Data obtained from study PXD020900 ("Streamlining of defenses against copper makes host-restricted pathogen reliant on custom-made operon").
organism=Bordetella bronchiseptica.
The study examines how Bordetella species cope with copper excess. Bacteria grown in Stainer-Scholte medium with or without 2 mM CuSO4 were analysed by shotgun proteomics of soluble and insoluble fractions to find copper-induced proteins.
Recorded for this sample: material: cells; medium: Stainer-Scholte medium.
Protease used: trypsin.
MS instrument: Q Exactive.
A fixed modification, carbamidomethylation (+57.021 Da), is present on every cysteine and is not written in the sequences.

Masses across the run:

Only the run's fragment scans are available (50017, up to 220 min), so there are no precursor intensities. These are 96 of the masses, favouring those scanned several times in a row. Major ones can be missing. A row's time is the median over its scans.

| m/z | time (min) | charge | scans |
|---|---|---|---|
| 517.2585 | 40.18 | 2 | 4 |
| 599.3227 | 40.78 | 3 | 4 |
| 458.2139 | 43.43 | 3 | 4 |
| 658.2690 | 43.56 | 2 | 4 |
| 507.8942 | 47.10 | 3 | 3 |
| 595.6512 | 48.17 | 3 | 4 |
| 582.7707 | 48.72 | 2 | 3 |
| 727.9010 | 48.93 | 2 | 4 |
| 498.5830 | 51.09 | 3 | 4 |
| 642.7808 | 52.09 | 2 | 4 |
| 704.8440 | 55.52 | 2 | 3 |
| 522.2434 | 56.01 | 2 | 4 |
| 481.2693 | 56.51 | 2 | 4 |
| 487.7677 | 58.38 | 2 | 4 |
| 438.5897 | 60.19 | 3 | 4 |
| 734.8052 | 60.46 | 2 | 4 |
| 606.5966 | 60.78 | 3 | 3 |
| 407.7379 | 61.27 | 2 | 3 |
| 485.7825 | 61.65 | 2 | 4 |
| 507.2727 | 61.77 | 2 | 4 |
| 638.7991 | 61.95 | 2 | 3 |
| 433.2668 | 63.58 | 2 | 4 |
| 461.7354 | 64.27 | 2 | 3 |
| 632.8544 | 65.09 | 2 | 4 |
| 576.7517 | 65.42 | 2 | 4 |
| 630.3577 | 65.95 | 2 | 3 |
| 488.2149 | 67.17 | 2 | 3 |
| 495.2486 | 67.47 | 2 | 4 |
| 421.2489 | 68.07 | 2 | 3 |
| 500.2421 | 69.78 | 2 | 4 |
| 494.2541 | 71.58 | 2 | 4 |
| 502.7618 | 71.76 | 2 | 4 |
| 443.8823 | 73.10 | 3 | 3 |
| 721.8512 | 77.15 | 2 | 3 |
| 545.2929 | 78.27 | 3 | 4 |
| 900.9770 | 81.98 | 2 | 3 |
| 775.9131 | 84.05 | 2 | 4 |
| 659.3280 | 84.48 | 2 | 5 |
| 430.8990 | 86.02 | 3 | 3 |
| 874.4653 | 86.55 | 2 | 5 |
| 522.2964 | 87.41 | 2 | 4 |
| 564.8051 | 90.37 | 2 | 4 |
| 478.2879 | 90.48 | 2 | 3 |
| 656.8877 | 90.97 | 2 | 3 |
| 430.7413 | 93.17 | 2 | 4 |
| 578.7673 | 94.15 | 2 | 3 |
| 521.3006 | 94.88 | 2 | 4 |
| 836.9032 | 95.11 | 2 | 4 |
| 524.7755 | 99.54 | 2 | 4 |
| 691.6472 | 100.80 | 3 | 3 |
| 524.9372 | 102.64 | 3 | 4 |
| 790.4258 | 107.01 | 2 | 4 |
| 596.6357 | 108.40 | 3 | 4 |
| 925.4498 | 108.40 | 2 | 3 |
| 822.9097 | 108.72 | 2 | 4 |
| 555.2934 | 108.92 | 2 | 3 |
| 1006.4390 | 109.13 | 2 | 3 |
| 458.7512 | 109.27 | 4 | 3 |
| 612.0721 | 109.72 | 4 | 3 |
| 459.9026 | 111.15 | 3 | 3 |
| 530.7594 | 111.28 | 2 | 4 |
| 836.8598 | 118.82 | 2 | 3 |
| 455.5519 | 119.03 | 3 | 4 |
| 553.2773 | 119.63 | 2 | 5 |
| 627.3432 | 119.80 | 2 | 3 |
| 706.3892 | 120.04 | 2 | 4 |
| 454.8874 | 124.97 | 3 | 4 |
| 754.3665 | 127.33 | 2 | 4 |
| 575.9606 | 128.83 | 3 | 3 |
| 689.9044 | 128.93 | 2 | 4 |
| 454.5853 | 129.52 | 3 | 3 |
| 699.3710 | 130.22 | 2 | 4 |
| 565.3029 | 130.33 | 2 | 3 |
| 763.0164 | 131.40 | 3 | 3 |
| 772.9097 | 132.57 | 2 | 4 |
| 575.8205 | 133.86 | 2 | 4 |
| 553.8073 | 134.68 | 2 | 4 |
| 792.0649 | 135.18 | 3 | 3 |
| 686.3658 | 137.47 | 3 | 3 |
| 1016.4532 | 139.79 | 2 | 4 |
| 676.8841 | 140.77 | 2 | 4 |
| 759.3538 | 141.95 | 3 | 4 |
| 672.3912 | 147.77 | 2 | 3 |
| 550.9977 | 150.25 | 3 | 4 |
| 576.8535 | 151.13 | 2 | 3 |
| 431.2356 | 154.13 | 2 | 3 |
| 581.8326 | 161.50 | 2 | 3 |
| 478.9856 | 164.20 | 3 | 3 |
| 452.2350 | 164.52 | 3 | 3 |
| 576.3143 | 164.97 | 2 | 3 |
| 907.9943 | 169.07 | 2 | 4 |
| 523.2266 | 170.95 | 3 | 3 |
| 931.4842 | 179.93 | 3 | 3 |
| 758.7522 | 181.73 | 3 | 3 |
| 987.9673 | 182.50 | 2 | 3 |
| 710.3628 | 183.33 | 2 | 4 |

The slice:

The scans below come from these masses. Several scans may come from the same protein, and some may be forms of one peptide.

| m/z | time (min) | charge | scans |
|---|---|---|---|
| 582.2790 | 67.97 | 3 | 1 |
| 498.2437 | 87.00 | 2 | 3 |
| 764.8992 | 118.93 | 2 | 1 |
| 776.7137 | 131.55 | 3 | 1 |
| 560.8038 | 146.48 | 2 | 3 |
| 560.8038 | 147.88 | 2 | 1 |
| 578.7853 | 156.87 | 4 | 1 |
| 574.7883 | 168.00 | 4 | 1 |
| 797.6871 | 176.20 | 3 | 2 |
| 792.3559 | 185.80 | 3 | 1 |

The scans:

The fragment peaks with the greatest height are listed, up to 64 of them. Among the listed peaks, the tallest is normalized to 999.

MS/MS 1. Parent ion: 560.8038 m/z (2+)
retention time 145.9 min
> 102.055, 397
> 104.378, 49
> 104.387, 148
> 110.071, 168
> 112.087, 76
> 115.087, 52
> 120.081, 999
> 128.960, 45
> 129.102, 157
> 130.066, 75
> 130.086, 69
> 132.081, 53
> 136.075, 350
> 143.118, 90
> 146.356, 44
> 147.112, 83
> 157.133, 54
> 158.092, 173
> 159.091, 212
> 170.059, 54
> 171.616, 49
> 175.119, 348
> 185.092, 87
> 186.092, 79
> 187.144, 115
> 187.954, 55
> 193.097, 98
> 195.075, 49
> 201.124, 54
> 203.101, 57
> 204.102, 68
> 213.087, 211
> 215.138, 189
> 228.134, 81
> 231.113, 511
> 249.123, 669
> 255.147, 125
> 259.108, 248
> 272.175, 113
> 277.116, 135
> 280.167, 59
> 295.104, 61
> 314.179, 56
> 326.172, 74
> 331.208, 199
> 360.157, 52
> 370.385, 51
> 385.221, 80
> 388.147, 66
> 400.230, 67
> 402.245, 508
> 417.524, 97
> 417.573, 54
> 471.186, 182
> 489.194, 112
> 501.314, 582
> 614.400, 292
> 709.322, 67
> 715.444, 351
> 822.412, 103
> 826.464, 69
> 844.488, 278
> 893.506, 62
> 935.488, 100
What each peak is: 175.119 y1 | 331.208 y3 | 402.245 y4 | 501.314 y5 | 614.400 y6 | 715.444 y7 | 844.488 y8 | 277.116 b2 | 158.092 y1-NH3 | 314.179 y3-NH3 | 385.221 y4-NH3 | 259.108 b2-H2O | 388.147 b3-H2O | 489.194 b4-H2O | 102.055 a1 | 249.123 a2 | 187.144 int TL-CO | 215.138 int TL | 228.134 int VAG | 112.087 Imm-R-NH3 | 120.081 Imm-F
Potential peptides:
#1 EFETLVAGVR (confident, 99%)
Source protein: Hydantoinase B/oxoprolinase (L490_2794, A0ABR4RJK1)

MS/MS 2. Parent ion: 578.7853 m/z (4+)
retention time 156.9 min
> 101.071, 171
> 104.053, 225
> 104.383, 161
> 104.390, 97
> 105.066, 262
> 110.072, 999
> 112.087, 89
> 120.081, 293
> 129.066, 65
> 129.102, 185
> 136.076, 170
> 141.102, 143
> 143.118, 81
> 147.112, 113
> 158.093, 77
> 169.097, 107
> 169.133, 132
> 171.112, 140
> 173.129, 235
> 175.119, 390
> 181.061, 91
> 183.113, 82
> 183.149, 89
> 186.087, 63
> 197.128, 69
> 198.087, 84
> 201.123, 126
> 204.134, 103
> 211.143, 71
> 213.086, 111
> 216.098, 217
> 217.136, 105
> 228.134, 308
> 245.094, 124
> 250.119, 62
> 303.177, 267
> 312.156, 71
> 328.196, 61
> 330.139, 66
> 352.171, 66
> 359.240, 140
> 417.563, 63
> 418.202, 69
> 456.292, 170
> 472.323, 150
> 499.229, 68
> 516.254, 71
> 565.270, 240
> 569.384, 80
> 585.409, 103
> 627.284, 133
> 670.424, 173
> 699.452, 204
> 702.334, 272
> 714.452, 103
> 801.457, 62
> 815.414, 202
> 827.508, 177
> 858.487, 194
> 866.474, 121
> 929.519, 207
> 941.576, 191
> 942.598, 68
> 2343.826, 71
What each peak is: 175.119 y1 | 303.177 y3 | 418.202 y4 | 565.270 y5 | 702.334 y6 | 815.414 y7 | 169.097 b2 | 158.093 y1-NH3 | 141.102 a2 | 186.087 int AGG | 104.053 Imm-M | 110.072 Imm-H | 112.087 Imm-R-NH3 | 120.081 Imm-F
Potential peptides:
#1 APMM(+15.99)SIHTVAAGGGSILHFDGAR (possible, 45%)
#2 APM(+15.99)MSIHTVAAGGGSILHFDGAR (possible, 45%)
Too few site-determining ions to place the modification firmly.
Source protein: Hydantoinase B/oxoprolinase (L490_2794, A0ABR4RJK1)

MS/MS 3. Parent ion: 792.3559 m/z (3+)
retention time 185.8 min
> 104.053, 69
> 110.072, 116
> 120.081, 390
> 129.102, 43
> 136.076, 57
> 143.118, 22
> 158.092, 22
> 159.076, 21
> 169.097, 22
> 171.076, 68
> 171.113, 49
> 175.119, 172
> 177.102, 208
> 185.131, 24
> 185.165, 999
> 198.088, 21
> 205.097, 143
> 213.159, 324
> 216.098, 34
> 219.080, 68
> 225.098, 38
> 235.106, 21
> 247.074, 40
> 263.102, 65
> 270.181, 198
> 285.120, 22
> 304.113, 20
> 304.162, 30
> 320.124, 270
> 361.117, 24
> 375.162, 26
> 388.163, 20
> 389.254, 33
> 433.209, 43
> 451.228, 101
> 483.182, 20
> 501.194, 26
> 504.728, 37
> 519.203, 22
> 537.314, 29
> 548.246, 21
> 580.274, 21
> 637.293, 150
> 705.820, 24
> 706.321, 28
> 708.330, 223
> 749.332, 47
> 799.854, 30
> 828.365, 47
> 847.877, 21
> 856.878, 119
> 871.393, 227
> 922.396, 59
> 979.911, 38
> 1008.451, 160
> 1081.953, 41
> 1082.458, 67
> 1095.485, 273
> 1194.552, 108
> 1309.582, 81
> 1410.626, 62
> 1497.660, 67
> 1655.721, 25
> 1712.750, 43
What each peak is: 175.119 y1 | 304.162 y2 | 451.228 y3 | 580.274 y4 | 637.293 y5 | 708.330 y6 | 871.393 y7 | 1008.451 y8 | 504.728 y8++ | 1095.485 y9 | 548.246 y9++ | 1194.552 y10 | 1309.582 y11 | 1410.626 y12 | 705.820 y12++ | 1497.660 y13 | 749.332 y13++ | 799.854 y14++ | 1655.721 y15 | 828.365 y15++ | 1712.750 y16 | 856.878 y16++ | 922.396 y17++ | 979.911 y18++ | 1081.953 y20++ | 213.159 b2 | 270.181 b3 | 158.092 y1-NH3 | 847.877 y16-H2O++ | 185.165 a2 | 143.118 int IG-CO | 159.076 int GT | 171.113 int IG | 177.102 int GF-CO | 198.088 int GGT-H2O | 205.097 int GF | 216.098 int GGT | 219.080 int DM-CO | 225.098 int SH | 235.106 int YA | 247.074 int DM | 263.102 int FD | 304.113 int STD | 320.124 int GFD | 361.117 int DMGG | 388.163 int SHY | 433.209 int IGFD | 104.053 Imm-M | 110.072 Imm-H | 120.081 Imm-F | 136.076 Imm-Y | 706.321 y12++ isotope | 1082.458 y20++ isotope
Potential peptides:
#1 VIGFDMGGTSTDVSHYAGEFER (confident, 99%)
Source protein: Hydantoinase B/oxoprolinase (L490_2794, A0ABR4RJK1)

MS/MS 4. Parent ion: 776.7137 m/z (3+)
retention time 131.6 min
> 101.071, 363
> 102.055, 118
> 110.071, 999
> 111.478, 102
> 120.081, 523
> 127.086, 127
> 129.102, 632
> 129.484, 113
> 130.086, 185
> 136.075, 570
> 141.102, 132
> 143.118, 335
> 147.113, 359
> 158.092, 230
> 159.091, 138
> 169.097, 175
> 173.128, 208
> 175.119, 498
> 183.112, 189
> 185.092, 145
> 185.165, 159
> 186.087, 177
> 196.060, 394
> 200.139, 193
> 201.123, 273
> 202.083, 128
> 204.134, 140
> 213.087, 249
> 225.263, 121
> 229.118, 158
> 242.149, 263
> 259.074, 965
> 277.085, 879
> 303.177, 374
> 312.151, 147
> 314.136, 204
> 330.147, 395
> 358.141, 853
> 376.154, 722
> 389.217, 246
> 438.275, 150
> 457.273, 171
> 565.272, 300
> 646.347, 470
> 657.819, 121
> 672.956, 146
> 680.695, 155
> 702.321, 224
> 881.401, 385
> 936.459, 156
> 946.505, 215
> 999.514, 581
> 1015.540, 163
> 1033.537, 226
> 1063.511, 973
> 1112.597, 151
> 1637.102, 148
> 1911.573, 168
What each peak is: 175.119 y1 | 303.177 y3 | 565.272 y5 | 169.097 b2 | 158.092 y1-NH3 | 936.459 b9-CH4SO | 141.102 a2 | 186.087 int AGG | 202.083 int GGS | 242.149 int VAA | 110.071 Imm-H | 120.081 Imm-F
Potential peptides:
#1 APM(+15.99)M(+15.99)SIHTVAAGGGSILHFDGAR (probable, 90%)
Source protein: Hydantoinase B/oxoprolinase (L490_2794, A0ABR4RJK1)

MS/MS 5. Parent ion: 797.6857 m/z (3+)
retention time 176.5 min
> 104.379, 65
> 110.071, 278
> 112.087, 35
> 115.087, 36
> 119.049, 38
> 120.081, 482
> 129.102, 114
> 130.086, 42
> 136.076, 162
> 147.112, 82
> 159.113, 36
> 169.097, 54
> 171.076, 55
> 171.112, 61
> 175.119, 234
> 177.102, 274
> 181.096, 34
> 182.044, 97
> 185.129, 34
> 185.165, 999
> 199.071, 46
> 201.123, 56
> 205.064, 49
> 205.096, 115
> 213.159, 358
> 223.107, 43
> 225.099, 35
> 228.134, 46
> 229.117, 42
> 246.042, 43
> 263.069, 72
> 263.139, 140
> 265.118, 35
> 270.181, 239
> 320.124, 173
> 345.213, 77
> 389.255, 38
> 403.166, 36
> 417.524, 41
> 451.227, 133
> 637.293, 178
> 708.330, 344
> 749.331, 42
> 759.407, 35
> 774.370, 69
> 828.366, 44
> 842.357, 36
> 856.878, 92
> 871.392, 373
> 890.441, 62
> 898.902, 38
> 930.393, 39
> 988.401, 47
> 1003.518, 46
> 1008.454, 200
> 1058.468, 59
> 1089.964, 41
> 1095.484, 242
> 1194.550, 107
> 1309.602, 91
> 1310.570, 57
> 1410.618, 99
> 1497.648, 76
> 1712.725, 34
Compared with scan 3, the neutral mass is about 15.99 Da heavier. The peaks in common include scan 3's y8, y9, y10, y12, y13, y13++, y15++ and y16++. Moved by the same mass, divided by the ion's charge: that scan's y17++ to 930.393.
What each peak is: 175.119 y1 | 451.227 y3 | 637.293 y5 | 708.330 y6 | 871.392 y7 | 1008.454 y8 | 1095.484 y9 | 1194.550 y10 | 1410.618 y12 | 1497.648 y13 | 749.331 y13++ | 828.366 y15++ | 856.878 y16++ | 930.393 y17++ | 213.159 b2 | 270.181 b3 | 185.165 a2 | 171.112 int IG | 177.102 int GF-CO | 205.064 int M(+15.99)G | 205.096 int GF | 225.099 int SH | 263.069 int DM(+15.99) | 320.124 int GFD | 110.071 Imm-H | 112.087 Imm-R-NH3 | 120.081 Imm-F | 136.076 Imm-Y
Potential peptides:
#1 VIGFDM(+15.99)GGTSTDVSHYAGEFER (probable, 90%)
Source protein: Hydantoinase B/oxoprolinase (L490_2794, A0ABR4RJK1)

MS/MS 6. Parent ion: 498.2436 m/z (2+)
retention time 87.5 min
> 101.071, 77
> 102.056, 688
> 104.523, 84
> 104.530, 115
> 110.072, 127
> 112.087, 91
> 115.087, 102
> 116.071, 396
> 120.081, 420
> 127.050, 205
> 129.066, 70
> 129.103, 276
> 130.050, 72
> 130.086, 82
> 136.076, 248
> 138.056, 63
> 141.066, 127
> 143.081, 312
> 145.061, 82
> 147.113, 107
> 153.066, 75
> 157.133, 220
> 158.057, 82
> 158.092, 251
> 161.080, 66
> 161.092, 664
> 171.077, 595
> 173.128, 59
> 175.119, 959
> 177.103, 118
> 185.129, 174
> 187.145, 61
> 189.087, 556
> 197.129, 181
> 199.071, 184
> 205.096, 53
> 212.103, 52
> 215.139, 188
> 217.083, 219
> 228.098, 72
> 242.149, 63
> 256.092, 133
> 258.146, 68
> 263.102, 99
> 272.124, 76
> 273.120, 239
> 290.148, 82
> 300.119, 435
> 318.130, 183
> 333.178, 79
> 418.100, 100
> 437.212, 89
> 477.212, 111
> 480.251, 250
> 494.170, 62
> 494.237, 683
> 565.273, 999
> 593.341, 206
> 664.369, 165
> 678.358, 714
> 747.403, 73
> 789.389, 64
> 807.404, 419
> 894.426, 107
What each peak is: 175.119 y1 | 290.148 y2 | 437.212 y3 | 494.237 y4 | 565.273 y5 | 678.358 y6 | 807.404 y7 | 894.426 y8 | 189.087 b2 | 318.130 b3 | 158.092 y1-NH3 | 273.120 y2-NH3 | 477.212 y4-NH3 | 789.389 y7-H2O | 171.077 b2-H2O | 300.119 b3-H2O | 161.092 a2 | 101.071 int AG-CO | 129.066 int AG | 157.133 int LA-CO | 177.103 int GF-CO | 185.129 int LA | 199.071 int SE-H2O | 205.096 int GF | 217.083 int SE | 242.149 int LAG | 263.102 int FD | 102.056 Imm-E | 112.087 Imm-R-NH3 | 120.081 Imm-F
Potential peptides:
#1 TSELAGFDR (confident, 99%)
Source protein: Hydantoinase B/oxoprolinase (L490_2794, A0ABR4RJK1)

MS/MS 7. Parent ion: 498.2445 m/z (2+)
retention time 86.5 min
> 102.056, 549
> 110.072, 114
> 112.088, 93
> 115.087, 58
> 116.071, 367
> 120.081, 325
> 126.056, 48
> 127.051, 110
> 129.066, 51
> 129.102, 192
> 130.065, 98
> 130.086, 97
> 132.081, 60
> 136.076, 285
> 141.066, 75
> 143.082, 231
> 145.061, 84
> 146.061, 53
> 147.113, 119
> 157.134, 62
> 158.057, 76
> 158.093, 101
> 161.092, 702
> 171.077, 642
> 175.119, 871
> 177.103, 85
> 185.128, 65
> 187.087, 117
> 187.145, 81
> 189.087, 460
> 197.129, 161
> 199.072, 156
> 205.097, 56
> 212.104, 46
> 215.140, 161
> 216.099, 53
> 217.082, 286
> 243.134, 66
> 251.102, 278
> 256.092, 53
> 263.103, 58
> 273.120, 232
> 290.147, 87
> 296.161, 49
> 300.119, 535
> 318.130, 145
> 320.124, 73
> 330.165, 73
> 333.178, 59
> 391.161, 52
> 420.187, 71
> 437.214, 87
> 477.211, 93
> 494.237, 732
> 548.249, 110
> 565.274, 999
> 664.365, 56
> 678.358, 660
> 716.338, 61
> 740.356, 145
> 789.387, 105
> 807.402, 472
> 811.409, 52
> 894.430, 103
Same precursor as scan 6. Recurring here: scan 6's y1, y2, y3, y4, y5, y6, y7 and y8.
What each peak is: 175.119 y1 | 290.147 y2 | 437.214 y3 | 494.237 y4 | 565.274 y5 | 678.358 y6 | 807.402 y7 | 894.430 y8 | 189.087 b2 | 318.130 b3 | 158.093 y1-NH3 | 273.120 y2-NH3 | 420.187 y3-NH3 | 477.211 y4-NH3 | 548.249 y5-NH3 | 789.387 y7-H2O | 171.077 b2-H2O | 300.119 b3-H2O | 161.092 a2 | 129.066 int AG | 157.134 int LA-CO | 177.103 int GF-CO | 185.128 int LA | 199.072 int SE-H2O | 205.097 int GF | 215.140 int EL-CO | 217.082 int SE | 243.134 int EL | 263.103 int FD | 320.124 int GFD | 330.165 int SEL | 391.161 int AGFD | 102.056 Imm-E | 112.088 Imm-R-NH3 | 120.081 Imm-F
Potential peptides:
#1 TSELAGFDR (confident, 99%)
Source protein: Hydantoinase B/oxoprolinase (L490_2794, A0ABR4RJK1)

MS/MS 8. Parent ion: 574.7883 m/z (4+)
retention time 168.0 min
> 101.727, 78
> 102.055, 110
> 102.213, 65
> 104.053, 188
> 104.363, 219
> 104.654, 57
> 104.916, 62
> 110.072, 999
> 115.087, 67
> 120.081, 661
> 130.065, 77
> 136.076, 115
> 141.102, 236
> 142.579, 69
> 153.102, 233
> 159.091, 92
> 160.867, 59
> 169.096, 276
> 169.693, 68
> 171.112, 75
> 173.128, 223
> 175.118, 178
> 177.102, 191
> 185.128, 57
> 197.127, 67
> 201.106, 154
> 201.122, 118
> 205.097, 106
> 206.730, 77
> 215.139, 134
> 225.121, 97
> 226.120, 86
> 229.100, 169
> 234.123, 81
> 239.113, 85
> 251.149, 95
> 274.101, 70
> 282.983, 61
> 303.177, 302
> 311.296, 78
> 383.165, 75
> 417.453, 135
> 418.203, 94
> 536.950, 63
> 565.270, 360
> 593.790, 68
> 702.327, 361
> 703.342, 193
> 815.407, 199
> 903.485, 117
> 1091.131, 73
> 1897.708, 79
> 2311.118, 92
Against scan 4, this peptide measures about 32.00 Da lighter. The peaks in common include that scan's b2, y1, y3 and y5.
What each peak is: 175.118 y1 | 303.177 y3 | 418.203 y4 | 565.270 y5 | 702.327 y6 | 815.407 y7 | 169.096 b2 | 141.102 a2 | 171.112 int VA | 173.128 int SI-CO | 201.106 int PM-CO | 201.122 int SI | 229.100 int PM | 239.113 int HT | 251.149 int IH | 104.053 Imm-M | 110.072 Imm-H | 120.081 Imm-F
Potential peptides:
#1 APMMSIHTVAAGGGSILHFDGAR (probable, 90%)
Source protein: Hydantoinase B/oxoprolinase (L490_2794, A0ABR4RJK1)

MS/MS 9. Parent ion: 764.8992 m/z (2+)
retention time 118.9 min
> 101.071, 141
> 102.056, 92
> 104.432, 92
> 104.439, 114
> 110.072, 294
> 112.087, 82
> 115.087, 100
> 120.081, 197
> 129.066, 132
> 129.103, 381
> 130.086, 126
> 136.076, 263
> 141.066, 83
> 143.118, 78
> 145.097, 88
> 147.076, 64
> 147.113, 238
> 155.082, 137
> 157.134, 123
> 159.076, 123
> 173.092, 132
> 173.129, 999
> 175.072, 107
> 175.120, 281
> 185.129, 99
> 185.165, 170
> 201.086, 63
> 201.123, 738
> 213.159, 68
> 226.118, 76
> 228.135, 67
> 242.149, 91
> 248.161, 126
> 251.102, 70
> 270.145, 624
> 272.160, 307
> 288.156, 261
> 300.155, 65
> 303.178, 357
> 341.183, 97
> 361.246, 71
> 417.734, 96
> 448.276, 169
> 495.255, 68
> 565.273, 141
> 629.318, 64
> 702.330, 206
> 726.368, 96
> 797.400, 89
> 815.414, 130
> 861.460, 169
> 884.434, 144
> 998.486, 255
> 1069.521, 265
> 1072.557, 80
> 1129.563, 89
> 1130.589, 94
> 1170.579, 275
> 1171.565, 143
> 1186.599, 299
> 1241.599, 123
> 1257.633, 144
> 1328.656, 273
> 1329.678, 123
Compared with scan 8, the neutral mass is about 767.34 Da lighter. The peaks in common include scan 8's y1, y3, y5, y6 and y7.
What each peak is: 175.120 y1 | 303.178 y3 | 565.273 y5 | 702.330 y6 | 815.414 y7 | 1072.557 y10 | 1129.563 y11 | 1186.599 y12 | 1257.633 y13 | 629.318 y13++ | 1328.656 y14 | 201.123 b2 | 272.160 b3 | 797.400 y7-H2O | 173.129 a2 | 101.071 int AG-CO | 129.066 int AG | 242.149 int VAA | 110.072 Imm-H | 112.087 Imm-R-NH3 | 120.081 Imm-F
Potential peptides:
#1 TVAAGGGSILHFDGAR (confident, 99%)
Source protein: Hydantoinase B/oxoprolinase (L490_2794, A0ABR4RJK1)

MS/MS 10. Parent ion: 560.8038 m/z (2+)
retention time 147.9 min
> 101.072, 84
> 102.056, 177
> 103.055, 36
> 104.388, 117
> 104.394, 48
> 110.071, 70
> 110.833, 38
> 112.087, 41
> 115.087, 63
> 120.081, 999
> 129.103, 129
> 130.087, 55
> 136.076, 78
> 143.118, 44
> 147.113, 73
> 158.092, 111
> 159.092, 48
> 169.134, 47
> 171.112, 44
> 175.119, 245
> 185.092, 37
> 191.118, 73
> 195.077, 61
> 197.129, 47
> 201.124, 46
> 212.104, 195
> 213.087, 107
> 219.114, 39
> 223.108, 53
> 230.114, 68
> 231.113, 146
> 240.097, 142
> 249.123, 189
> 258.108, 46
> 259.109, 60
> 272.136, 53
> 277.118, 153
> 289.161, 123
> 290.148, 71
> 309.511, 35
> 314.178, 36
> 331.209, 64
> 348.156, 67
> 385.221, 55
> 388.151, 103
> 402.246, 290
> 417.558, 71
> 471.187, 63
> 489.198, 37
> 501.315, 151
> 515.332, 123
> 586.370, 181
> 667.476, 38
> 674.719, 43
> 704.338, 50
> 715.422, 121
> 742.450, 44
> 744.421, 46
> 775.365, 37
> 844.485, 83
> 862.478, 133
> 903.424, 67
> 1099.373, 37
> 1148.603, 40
Same precursor as scan 1, but 2 min later. Shared peaks include scan 1's b2, y1, y3, y4, y5 and y8.
What each peak is: 175.119 y1 | 331.209 y3 | 402.246 y4 | 501.315 y5 | 844.485 y8 | 277.118 b2 | 158.092 y1-NH3 | 385.221 y4-NH3 | 259.109 b2-H2O | 388.151 b3-H2O | 489.198 b4-H2O | 102.056 a1 | 249.123 a2 | 143.118 int VA-CO | 171.112 int VA | 112.087 Imm-R-NH3 | 120.081 Imm-F
Potential peptides:
#1 EFETLVAGVR (confident, 99%)
Source protein: Hydantoinase B/oxoprolinase (L490_2794, A0ABR4RJK1)

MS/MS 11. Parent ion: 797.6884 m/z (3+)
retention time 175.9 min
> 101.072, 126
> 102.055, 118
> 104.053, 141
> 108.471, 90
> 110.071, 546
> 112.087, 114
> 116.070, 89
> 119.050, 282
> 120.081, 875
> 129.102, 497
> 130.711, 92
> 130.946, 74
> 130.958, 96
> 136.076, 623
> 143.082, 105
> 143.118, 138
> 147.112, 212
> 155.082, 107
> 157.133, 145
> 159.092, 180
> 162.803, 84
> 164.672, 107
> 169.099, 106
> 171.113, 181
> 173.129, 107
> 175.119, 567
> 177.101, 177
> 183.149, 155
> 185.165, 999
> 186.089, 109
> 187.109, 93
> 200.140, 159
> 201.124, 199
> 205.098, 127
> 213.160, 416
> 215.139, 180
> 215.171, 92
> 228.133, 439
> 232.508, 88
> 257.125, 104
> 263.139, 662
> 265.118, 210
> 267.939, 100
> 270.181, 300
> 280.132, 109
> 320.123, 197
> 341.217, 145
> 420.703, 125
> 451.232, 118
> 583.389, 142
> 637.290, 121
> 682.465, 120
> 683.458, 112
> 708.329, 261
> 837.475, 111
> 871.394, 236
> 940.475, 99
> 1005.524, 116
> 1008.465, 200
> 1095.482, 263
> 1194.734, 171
Same precursor as scan 5. The peaks in common include that scan's b3, y1, y3, y5, y6, y7, y8 and y9.
What each peak is: 175.119 y1 | 451.232 y3 | 637.290 y5 | 708.329 y6 | 871.394 y7 | 1008.465 y8 | 1095.482 y9 | 213.160 b2 | 270.181 b3 | 185.165 a2 | 143.118 int IG-CO | 169.099 int VS-H2O | 171.113 int IG | 177.101 int GF-CO | 187.109 int VS | 205.098 int GF | 320.123 int GFD | 102.055 Imm-E | 104.053 Imm-M | 110.071 Imm-H | 112.087 Imm-R-NH3 | 120.081 Imm-F | 136.076 Imm-Y
Potential peptides:
#1 VIGFDM(+15.99)GGTSTDVSHYAGEFER (probable, 90%)
Source protein: Hydantoinase B/oxoprolinase (L490_2794, A0ABR4RJK1)

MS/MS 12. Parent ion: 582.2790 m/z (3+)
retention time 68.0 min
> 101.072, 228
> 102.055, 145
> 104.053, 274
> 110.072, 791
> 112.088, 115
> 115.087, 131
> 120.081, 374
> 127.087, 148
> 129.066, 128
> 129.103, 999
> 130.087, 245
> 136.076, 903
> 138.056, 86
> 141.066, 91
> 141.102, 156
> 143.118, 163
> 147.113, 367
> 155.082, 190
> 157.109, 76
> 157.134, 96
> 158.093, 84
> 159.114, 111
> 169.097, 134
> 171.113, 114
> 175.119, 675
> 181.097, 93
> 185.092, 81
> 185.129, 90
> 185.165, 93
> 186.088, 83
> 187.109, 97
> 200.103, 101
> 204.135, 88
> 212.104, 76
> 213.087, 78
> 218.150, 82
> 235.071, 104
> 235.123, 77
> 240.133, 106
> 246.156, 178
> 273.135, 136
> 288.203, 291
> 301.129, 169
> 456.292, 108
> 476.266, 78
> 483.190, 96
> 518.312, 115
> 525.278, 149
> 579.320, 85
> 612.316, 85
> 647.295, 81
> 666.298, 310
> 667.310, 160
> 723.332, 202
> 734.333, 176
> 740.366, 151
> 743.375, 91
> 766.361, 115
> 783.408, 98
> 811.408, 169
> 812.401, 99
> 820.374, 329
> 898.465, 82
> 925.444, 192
What each peak is: 175.119 y1 | 666.298 y5 | 723.332 y6 | 820.374 y7 | 525.278 b5 | 612.316 b6 | 740.366 b8 | 811.408 b9 | 925.444 b10 | 157.109 y1-H2O | 158.093 y1-NH3 | 783.408 a9 | 200.103 int AGA | 112.088 Imm-R-NH3 | 136.076 Imm-Y
Potential peptides:
#1 RVGPDSAGANPGPACYR (confident, 99%)
Source protein: Hydantoinase B/oxoprolinase (L490_2794, A0ABR4RJK1)

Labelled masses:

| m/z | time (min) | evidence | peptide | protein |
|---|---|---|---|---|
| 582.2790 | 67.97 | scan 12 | RVGPDSAGANPGPACYR | Hydantoinase B/oxoprolinase (A0ABR4RJK1) |
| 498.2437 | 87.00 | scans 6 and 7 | TSELAGFDR | Hydantoinase B/oxoprolinase (A0ABR4RJK1) |
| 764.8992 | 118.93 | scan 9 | TVAAGGGSILHFDGAR | Hydantoinase B/oxoprolinase (A0ABR4RJK1) |
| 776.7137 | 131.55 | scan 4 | APM(+15.99)M(+15.99)SIHTVAAGGGSILHFDGAR | Hydantoinase B/oxoprolinase (A0ABR4RJK1) |
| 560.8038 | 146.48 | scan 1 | EFETLVAGVR | Hydantoinase B/oxoprolinase (A0ABR4RJK1) |
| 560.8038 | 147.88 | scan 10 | EFETLVAGVR | Hydantoinase B/oxoprolinase (A0ABR4RJK1) |
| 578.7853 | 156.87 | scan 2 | APMM(+15.99)SIHTVAAGGGSILHFDGAR (site uncertain) | Hydantoinase B/oxoprolinase (A0ABR4RJK1) |
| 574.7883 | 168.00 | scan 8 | APMMSIHTVAAGGGSILHFDGAR | Hydantoinase B/oxoprolinase (A0ABR4RJK1) |
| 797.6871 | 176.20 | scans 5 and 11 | VIGFDM(+15.99)GGTSTDVSHYAGEFER | Hydantoinase B/oxoprolinase (A0ABR4RJK1) |
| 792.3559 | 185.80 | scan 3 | VIGFDMGGTSTDVSHYAGEFER | Hydantoinase B/oxoprolinase (A0ABR4RJK1) |

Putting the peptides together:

- Scans 1, 2, 3, 4, 5, 6, 7, 8, 9, 10, 11 and 12: 6 peptides of Hydantoinase B/oxoprolinase (L490_2794, A0ABR4RJK1). These scans cover residues 268-308, 311-333 and 335-351 of its 1207 residues.